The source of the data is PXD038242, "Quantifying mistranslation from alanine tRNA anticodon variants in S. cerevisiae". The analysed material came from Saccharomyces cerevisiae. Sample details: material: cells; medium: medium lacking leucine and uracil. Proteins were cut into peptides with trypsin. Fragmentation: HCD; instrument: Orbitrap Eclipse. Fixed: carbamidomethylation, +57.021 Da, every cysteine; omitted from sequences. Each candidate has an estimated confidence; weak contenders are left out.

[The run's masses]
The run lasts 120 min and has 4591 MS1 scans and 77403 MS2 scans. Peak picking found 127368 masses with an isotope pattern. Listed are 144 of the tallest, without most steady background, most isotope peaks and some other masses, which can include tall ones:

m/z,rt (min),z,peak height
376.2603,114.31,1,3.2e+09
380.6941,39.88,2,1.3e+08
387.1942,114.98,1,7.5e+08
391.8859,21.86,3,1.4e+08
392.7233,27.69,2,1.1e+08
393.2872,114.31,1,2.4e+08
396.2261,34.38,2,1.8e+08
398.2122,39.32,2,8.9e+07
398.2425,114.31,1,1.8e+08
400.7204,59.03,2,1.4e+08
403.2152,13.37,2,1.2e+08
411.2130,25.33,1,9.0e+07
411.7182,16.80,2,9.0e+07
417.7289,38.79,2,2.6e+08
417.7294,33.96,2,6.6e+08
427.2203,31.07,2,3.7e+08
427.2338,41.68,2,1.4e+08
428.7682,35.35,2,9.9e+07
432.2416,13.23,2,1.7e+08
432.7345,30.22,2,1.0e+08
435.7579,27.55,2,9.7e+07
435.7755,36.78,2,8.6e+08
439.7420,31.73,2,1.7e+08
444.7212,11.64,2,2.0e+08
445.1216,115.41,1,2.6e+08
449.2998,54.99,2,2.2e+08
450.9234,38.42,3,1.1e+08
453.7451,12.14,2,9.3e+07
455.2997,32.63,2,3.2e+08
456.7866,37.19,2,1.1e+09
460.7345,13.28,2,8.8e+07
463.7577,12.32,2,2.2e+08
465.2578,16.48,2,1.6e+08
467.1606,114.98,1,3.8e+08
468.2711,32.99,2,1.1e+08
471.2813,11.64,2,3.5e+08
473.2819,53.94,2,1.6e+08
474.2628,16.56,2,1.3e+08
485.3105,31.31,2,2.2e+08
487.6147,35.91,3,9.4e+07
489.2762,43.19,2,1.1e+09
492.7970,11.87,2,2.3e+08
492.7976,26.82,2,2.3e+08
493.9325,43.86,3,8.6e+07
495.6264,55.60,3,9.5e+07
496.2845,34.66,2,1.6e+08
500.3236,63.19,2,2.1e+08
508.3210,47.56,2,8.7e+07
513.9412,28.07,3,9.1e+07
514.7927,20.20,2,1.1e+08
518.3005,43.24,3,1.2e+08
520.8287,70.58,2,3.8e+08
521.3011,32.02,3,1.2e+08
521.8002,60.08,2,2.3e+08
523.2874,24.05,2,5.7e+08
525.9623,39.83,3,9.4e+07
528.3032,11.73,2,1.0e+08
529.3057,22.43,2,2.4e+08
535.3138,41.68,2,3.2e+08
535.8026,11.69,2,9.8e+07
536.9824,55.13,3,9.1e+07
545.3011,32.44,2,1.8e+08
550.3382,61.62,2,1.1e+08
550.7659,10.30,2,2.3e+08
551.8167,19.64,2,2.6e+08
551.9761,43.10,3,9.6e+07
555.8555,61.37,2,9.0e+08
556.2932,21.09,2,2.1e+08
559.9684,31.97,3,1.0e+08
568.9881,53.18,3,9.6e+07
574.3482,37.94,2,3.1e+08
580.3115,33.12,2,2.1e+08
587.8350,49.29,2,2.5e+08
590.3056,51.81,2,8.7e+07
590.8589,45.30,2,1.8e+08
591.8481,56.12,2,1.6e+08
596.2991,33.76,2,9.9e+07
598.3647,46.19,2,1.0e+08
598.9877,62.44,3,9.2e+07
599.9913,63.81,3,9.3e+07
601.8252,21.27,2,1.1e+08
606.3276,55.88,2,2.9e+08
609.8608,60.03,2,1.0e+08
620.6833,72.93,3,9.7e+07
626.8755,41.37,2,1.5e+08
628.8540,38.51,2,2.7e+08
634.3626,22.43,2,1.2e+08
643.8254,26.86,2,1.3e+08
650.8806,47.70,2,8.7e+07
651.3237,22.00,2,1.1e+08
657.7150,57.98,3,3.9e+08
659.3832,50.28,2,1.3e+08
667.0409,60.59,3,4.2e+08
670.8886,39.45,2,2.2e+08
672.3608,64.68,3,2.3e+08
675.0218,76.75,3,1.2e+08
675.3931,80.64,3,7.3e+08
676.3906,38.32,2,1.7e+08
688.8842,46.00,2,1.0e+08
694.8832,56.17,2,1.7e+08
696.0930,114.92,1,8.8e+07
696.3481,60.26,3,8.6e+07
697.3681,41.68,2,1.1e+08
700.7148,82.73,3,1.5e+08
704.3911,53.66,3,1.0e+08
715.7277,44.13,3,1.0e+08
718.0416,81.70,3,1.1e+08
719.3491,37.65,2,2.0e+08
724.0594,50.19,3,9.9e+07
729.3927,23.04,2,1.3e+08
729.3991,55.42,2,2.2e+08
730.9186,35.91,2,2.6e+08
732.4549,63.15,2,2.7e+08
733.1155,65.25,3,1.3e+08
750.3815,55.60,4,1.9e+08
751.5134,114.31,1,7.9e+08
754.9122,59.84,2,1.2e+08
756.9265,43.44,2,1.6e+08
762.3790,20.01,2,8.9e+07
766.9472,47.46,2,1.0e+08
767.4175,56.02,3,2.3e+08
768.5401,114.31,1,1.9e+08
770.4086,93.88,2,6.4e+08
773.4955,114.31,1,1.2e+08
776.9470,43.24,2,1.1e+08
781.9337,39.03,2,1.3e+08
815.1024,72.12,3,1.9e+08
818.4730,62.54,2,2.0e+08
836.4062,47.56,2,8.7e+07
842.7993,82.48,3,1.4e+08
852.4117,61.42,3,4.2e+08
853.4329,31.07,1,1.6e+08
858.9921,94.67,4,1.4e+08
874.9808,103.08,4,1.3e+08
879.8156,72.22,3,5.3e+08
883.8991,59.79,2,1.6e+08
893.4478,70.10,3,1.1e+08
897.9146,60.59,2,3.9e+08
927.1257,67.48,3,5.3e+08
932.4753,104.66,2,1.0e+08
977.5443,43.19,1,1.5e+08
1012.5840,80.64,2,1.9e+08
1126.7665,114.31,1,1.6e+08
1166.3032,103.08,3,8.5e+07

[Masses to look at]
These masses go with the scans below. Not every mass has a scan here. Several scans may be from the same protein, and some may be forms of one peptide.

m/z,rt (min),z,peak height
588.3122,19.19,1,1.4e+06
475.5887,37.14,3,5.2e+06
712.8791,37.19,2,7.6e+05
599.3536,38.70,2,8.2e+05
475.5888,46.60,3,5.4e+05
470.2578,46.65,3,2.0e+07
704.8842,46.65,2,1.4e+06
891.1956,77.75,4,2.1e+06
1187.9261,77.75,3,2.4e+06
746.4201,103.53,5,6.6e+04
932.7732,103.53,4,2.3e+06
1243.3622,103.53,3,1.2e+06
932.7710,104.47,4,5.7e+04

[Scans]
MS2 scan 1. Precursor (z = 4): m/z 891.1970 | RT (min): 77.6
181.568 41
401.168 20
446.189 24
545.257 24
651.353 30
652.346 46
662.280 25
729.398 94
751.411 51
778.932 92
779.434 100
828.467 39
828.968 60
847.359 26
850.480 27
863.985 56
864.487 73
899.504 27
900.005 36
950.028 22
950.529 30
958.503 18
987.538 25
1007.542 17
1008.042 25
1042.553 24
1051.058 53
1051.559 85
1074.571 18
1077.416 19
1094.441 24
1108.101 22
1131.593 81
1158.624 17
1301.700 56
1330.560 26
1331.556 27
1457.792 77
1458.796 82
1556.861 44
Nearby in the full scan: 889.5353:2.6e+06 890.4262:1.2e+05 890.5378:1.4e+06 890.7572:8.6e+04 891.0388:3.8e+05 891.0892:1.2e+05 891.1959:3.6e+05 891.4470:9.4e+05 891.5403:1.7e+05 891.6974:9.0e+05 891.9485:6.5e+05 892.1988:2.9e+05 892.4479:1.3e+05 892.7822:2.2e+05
Annotation: 779.434: y14++ isotope, 729.398: y13++, 778.932: y14++, 1051.559: y20++ isotope, 1458.796: y13 isotope, 1131.593: y10, 1457.792: y13, 864.487: y16++ isotope, 828.968: y15++ isotope, 1301.700: y11, 863.985: y16++, 1051.058: y20++, 751.411: y6, 652.346: y5, 1556.861: y14, 828.467: y15++, 900.005: y17++ isotope, 950.529: y18++ isotope, 651.353: y11++, 899.504: y17++, 850.480: y7, 1331.556: b12-H2O isotope, 1330.560: b12-H2O, 847.359: b8, 987.538: y8, 662.280: b6, 1008.042: y19++ isotope, 1042.553: y20-NH3++, 950.028: y18++, 401.168: b4, 1077.416: b10, 1074.571: y9, 1007.542: y19++
Top candidate: AAEENFNADDK(ac)TISDTAAVVGVK(ac)GSHVVYNSIR (confidence 90%)
Source protein: ATP-dependent 6-phosphofructokinase subunit beta (PFK2, P16862)

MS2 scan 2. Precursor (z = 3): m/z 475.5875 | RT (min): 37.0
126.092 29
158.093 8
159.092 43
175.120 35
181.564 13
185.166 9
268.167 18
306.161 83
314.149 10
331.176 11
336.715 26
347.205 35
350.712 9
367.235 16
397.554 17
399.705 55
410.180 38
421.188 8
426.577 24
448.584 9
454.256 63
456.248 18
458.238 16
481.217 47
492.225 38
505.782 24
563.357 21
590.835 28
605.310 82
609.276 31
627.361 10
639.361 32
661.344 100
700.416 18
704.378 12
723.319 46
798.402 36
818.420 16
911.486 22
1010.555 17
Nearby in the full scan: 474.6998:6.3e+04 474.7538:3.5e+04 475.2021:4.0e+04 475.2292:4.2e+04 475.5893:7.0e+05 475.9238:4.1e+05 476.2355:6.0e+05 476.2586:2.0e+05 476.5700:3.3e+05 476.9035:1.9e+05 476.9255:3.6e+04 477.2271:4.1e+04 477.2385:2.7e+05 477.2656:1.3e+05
Annotation: 661.344: y5, 454.256: parent-CH4SO+++, 399.705: y6++, 159.092: Imm-W, 798.402: y6, 347.205: y3, 175.120: y1, 639.361: y10++, 126.092: Imm-K(ac)-NH3, 590.835: y9++, 505.782: y8++, 426.577: y10+++, 911.486: y7, 563.357: b5-CH4SO, 268.167: internal PK(ac), 700.416: b6-CH4SO, 456.248: y7++, 1010.555: y8, 367.235: internal PK(ac)V, 458.238: y4-NH3, 331.176: y5++, 627.361: b5, 158.093: y1-NH3
Top candidate: M(ox)PK(ac)VIHWQATR (confidence 99%)
Source protein: ATP-dependent 6-phosphofructokinase subunit beta (PFK2, P16862)

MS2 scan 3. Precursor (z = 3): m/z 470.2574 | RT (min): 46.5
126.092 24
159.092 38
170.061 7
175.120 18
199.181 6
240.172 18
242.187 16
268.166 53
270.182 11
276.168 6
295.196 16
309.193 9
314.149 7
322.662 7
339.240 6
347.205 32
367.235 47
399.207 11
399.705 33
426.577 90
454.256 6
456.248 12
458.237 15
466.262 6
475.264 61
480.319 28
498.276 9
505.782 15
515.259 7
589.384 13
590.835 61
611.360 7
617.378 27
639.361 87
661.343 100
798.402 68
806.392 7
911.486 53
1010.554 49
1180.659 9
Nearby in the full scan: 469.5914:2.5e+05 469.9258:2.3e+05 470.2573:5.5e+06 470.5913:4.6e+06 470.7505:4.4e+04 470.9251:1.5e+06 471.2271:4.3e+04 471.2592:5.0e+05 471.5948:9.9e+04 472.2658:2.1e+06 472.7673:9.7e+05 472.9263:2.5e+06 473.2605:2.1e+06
Compared with scan 2, the neutral mass is about 15.99 Da lighter. Recurring here: that scan's y6++, y7, y7++, y8, y8++, y9++, y10++ and y10+++. Moved by the same mass: that scan's b5 to 611.360.
Annotation: 661.343: y5, 426.577: y10+++, 639.361: y10++, 798.402: y6, 475.264: y4, 590.835: y9++, 268.166: internal PK(ac), 911.486: y7, 1010.554: y8, 367.235: internal PK(ac)V, 159.092: Imm-W, 399.705: y6++, 347.205: y3, 480.319: internal PK(ac)VI, 617.378: internal PK(ac)VIH, 126.092: Imm-K(ac)-NH3, 240.172: internal PK(ac)-CO, 175.120: y1, 242.187: internal K(ac)V-CO, 458.237: y4-NH3, 505.782: y8++, 456.248: y7++, 399.207: b3, 270.182: internal K(ac)V, 498.276: b4, 1180.659: y9, 322.662: y5-NH3++, 611.360: b5, 276.168: y2
Top candidate: MPK(ac)VIHWQATR (confidence 99%)
Source protein: ATP-dependent 6-phosphofructokinase subunit beta (PFK2, P16862)

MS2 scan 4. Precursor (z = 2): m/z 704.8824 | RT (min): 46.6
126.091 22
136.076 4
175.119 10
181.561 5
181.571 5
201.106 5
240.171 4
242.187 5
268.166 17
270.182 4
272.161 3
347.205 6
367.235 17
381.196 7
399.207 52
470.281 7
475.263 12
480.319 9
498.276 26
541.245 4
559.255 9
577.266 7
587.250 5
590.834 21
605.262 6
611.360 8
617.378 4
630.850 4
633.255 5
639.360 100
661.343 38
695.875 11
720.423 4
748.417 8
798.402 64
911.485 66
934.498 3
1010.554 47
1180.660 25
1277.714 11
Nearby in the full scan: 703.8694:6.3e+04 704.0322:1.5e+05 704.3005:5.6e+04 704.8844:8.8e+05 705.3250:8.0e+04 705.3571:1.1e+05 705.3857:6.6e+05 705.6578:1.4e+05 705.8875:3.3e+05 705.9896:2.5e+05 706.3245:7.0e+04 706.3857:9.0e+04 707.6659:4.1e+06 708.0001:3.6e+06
The same neutral mass as scan 3, at another charge and at about the same time. Shared peaks include scan 3's y4, y5, y6, y7, y8, y9, y9++ and y10++.
Annotation: 639.360: y10++, 911.485: y7, 798.402: y6, 399.207: b3, 1010.554: y8, 661.343: y5, 498.276: b4, 1180.660: y9, 126.091: Imm-K(ac)-NH3, 590.834: y9++, 367.235: internal PK(ac)V, 268.166: internal PK(ac), 475.263: y4, 695.875: parent-H2O++, 1277.714: y10, 175.119: y1, 480.319: internal PK(ac)VI, 748.417: b6, 611.360: b5, 470.281: a4, 381.196: b3-H2O, 347.205: y3, 201.106: a2, 242.187: internal K(ac)V-CO, 240.171: internal PK(ac)-CO, 630.850: y10-NH3++, 270.182: internal K(ac)V, 720.423: a6, 617.378: internal PK(ac)VIH, 934.498: b7
Top candidate: MPK(ac)VIHWQATR (confidence 99%)
Source protein: ATP-dependent 6-phosphofructokinase subunit beta (PFK2, P16862)

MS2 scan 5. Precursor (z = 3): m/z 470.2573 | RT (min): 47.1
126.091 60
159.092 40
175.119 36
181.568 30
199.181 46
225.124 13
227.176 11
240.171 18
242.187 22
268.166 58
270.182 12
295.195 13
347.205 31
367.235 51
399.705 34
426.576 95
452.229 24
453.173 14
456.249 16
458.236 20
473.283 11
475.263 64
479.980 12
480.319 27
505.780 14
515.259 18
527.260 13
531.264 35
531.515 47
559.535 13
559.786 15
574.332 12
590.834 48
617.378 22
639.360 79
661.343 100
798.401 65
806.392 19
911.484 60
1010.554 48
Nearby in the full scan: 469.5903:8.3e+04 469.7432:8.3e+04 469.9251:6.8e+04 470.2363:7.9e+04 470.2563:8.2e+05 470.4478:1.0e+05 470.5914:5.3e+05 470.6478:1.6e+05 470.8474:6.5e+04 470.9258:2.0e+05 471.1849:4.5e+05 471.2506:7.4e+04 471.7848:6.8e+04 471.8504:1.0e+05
The same neutral mass as scan 4, in a different charge state and at about the same time. Shared peaks include that scan's y3, y4, y5, y6, y7, y8, y9++ and y10++.
Annotation: 661.343: y5, 426.576: y10+++, 639.360: y10++, 798.401: y6, 475.263: y4, 911.484: y7, 126.091: Imm-K(ac)-NH3, 268.166: internal PK(ac), 367.235: internal PK(ac)V, 1010.554: y8, 590.834: y9++, 159.092: Imm-W, 175.119: y1, 399.705: y6++, 347.205: y3, 480.319: internal PK(ac)VI, 617.378: internal PK(ac)VIH, 242.187: internal K(ac)V-CO, 458.236: y4-NH3, 240.171: internal PK(ac)-CO, 456.249: y7++, 505.780: y8++, 270.182: internal K(ac)V
Top candidate: MPK(ac)VIHWQATR (confidence 99%)
Source protein: ATP-dependent 6-phosphofructokinase subunit beta (PFK2, P16862)

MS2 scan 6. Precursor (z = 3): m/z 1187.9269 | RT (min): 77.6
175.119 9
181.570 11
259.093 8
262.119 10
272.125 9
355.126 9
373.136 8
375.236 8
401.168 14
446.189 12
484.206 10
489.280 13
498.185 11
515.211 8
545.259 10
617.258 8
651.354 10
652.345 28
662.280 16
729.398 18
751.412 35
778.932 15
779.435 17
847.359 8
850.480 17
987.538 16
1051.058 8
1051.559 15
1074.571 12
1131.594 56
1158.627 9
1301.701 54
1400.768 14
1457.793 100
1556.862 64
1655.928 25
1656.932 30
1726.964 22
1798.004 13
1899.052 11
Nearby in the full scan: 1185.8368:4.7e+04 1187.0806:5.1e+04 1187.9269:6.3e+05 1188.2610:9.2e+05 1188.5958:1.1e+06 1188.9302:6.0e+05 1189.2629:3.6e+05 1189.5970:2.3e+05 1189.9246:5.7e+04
Same neutral mass as scan 1, at another charge and at about the same time. The peaks in common include scan 1's y10, y11, y11++, y13, y13++, y14, y14++ and y20++.
Annotation: 1457.793: y13, 1556.862: y14, 1131.594: y10, 1301.701: y11, 751.412: y6, 1656.932: y15 isotope, 652.345: y5, 1655.928: y15, 1726.964: y16, 729.398: y13++, 779.435: y14++ isotope, 850.480: y7, 987.538: y8, 662.280: b6, 1051.559: y20++ isotope, 778.932: y14++, 1400.768: y12, 401.168: b4, 1798.004: y17, 489.280: y4, 1074.571: y9, 1899.052: y18, 498.185: b5-NH3, 651.354: y11++, 262.119: internal NF, 175.119: y1, 355.126: internal EEN-H2O, 272.125: b3, 1051.058: y20++, 515.211: b5, 847.359: b8, 373.136: internal EEN, 259.093: internal EE, 375.236: y3
Top candidate: AAEENFNADDK(ac)TISDTAAVVGVK(ac)GSHVVYNSIR (confidence 90%)
Source protein: ATP-dependent 6-phosphofructokinase subunit beta (PFK2, P16862)

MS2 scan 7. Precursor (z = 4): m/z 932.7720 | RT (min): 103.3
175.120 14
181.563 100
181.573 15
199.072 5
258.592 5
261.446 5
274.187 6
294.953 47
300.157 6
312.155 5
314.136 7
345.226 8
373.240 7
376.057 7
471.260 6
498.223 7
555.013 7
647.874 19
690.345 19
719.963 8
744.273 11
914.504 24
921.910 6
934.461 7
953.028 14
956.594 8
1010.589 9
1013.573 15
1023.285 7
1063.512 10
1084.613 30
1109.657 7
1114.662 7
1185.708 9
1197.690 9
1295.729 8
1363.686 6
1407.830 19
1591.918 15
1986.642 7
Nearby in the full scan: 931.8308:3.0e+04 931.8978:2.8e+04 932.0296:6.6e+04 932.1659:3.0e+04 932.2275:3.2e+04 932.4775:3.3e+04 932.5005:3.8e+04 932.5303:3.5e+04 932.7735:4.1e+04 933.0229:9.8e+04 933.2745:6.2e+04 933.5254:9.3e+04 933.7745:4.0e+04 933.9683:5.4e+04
Annotation: 1084.613: y9, 914.504: y7, 1407.830: y12, 1591.918: y14, 1013.573: y8, 175.120: y1, 953.028: y17++, 1010.589: b10, 1197.690: y10, 1109.657: b11, 498.223: internal PDTPS, 314.136: internal TPD, 300.157: internal GLE, 274.187: y2
Top candidate: ILATLQGLEAVNAVLESTPDTPSPLIAVNENK(ac)IVR (confidence 90%)
Source protein: ATP-dependent 6-phosphofructokinase subunit beta (PFK2, P16862)

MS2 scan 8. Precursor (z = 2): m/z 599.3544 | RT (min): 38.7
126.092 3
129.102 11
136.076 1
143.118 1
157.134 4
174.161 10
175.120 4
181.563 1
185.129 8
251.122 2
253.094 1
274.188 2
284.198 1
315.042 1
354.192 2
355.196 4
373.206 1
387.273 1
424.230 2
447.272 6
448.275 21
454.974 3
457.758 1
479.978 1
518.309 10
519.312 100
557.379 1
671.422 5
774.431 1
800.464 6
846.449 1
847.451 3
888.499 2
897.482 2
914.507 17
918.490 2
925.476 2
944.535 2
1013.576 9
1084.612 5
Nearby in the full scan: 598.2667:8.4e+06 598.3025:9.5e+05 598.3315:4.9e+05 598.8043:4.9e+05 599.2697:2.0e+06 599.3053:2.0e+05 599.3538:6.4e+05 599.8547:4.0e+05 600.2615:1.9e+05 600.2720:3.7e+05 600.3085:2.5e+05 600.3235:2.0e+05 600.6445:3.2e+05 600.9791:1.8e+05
Against scan 7, the neutral mass is about 2530.36 Da lighter. Recurring here: scan 7's y1, y2, y7, y8 and y9.
Annotation: 914.507: y7, 1013.576: y8, 185.129: b2, 800.464: y6, 1084.612: y9, 671.422: y5, 157.134: a2, 175.120: y1, 126.092: Imm-K(ac)-NH3, 274.188: y2, 897.482: y7-NH3, 387.273: y3, 143.118: Imm-K(ac), 557.379: y4, 284.198: b3, 457.758: y7++
Top candidate: IAVNENK(ac)IVR (confidence 99%)
Source protein: ATP-dependent 6-phosphofructokinase subunit beta (PFK2, P16862)

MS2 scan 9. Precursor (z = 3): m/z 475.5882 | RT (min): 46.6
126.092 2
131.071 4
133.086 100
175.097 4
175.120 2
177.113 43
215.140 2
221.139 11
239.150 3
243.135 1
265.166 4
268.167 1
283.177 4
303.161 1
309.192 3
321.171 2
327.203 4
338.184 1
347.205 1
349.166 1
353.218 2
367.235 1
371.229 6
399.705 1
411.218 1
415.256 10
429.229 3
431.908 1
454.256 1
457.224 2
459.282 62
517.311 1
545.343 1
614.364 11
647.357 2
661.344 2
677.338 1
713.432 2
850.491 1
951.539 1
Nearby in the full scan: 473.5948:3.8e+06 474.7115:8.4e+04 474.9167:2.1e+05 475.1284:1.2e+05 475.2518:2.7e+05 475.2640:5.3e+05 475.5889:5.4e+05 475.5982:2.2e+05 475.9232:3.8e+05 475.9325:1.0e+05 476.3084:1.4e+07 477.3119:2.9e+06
Same precursor as scan 2, but 10 min later. The peaks in common include that scan's y1, y3, y5 and y6++.
Annotation: 661.344: y5, 175.120: y1, 126.092: Imm-K(ac)-NH3, 347.205: y3, 399.705: y6++, 454.256: parent-CH4SO+++
Top candidate: M(ox)PK(ac)VIHWQATR (confidence 90%)
Source protein: ATP-dependent 6-phosphofructokinase subunit beta (PFK2, P16862)
Probable second peptide in the scan: IEMVTHVPSALAR (3+), giving 243.135: b2, 517.311: y5, 614.364: y6, 713.432: y7, 850.491: y8, 951.539: y9

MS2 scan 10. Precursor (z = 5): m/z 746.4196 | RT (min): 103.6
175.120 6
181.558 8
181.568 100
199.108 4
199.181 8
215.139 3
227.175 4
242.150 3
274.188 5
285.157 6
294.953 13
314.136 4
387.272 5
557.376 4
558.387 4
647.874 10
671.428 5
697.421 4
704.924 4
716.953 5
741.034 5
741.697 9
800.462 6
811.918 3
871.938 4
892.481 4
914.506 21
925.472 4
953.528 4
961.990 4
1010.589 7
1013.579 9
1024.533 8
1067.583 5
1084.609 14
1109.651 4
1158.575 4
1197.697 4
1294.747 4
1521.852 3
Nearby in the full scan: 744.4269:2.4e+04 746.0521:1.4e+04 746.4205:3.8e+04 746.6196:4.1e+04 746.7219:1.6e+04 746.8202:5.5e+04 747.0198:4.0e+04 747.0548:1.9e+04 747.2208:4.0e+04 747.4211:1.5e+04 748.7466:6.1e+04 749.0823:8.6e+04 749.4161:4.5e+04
The same neutral mass as scan 7, at another charge and at about the same time. Shared peaks include that scan's b10, b11, y1, y2, y7, y8, y9 and y10.
Annotation: 914.506: y7, 1084.609: y9, 1013.579: y8, 199.181: a2, 1010.589: b10, 175.120: y1, 285.157: internal AVN, 800.462: y6, 671.428: y5, 274.188: y2, 387.272: y3, 1067.583: y9-NH3, 697.421: b7, 557.376: y4, 1197.697: y10, 314.136: internal TPD, 1109.651: b11, 227.175: b2, 1294.747: b13
Top candidate: ILATLQGLEAVNAVLESTPDTPSPLIAVNENK(ac)IVR (confidence 90%)
Source protein: ATP-dependent 6-phosphofructokinase subunit beta (PFK2, P16862)

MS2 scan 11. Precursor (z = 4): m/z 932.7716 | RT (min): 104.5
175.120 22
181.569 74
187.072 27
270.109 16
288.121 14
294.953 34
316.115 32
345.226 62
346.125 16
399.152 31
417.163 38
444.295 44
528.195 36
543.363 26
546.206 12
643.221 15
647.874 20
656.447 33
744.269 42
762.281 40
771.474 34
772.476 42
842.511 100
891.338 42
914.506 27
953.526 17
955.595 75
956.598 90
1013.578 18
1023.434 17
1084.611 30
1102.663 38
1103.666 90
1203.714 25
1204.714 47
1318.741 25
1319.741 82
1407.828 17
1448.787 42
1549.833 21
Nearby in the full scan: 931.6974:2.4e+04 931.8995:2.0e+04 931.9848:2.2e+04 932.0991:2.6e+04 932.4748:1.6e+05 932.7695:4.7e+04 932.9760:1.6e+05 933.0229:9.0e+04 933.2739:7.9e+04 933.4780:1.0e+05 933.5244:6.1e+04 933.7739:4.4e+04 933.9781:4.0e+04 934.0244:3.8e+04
The same precursor as scan 7. Recurring here: scan 7's y1, y7, y8, y9 and y12.
Annotation: 1084.611: y9, 914.506: y7, 175.120: y1, 1013.578: y8, 1407.828: y12
Top candidate: ILATLQGLEAVNAVLESTPDTPSPLIAVNENK(ac)IVR (confidence 60%); alternatively none of these (confidence 40%)
Source protein: ATP-dependent 6-phosphofructokinase subunit beta (PFK2, P16862), if the peptide is right

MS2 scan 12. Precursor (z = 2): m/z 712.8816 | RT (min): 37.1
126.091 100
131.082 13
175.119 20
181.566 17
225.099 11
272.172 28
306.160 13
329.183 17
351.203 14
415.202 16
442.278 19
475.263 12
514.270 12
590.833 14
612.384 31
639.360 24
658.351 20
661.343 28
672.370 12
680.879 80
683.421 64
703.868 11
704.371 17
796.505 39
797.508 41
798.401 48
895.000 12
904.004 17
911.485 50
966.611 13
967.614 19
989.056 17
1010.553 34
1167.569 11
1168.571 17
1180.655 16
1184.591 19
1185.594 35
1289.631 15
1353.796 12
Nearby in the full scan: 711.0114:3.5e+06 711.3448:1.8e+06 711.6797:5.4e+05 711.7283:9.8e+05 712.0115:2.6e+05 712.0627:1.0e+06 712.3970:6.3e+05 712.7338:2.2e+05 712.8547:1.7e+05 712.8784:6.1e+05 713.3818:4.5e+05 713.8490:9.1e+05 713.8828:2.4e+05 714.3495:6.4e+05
The same neutral mass as scan 2, in a different charge state and at about the same time. Shared peaks include scan 2's y1, y5, y6, y7, y8, y9++ and y10++.
Annotation: 126.091: Imm-K(ac)-NH3, 680.879: parent-CH4SO++, 911.485: y7, 798.401: y6, 1010.553: y8, 661.343: y5, 639.360: y10++, 175.119: y1, 704.371: parent-NH3++, 1180.655: y9, 415.202: b3, 351.203: b3-CH4SO, 590.833: y9++, 514.270: b4, 475.263: y4, 703.868: parent-H2O++
Top candidate: M(ox)PK(ac)VIHWQATR (confidence 99%)
Source protein: ATP-dependent 6-phosphofructokinase subunit beta (PFK2, P16862)

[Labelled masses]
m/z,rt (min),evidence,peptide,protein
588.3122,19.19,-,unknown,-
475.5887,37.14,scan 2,M(ox)PK(ac)VIHWQATR,PFK2
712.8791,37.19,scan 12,M(ox)PK(ac)VIHWQATR,PFK2
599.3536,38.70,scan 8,IAVNENK(ac)IVR,PFK2
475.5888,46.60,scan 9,M(ox)PK(ac)VIHWQATR,PFK2
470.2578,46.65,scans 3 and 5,MPK(ac)VIHWQATR,PFK2
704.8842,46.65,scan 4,MPK(ac)VIHWQATR,PFK2
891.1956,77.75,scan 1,AAEENFNADDK(ac)TISDTAAVVGVK(ac)GSHVVYNSIR,PFK2
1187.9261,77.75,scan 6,AAEENFNADDK(ac)TISDTAAVVGVK(ac)GSHVVYNSIR,PFK2
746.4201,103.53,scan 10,ILATLQGLEAVNAVLESTPDTPSPLIAVNENK(ac)IVR,PFK2
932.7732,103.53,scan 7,ILATLQGLEAVNAVLESTPDTPSPLIAVNENK(ac)IVR,PFK2
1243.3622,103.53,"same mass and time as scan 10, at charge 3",ILATLQGLEAVNAVLESTPDTPSPLIAVNENK(ac)IVR,PFK2
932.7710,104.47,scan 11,ILATLQGLEAVNAVLESTPDTPSPLIAVNENK(ac)IVR (uncertain),"PFK2, if the peptide is right"

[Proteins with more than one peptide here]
- Scans 1, 2, 3, 4, 5, 6, 7, 8, 9, 10 and 12: 4 peptides of ATP-dependent 6-phosphofructokinase subunit beta (PFK2, P16862). These scans cover residues 494-528, 891-923 and 936-946 of its 959 residues. Scan 11 may belong here too.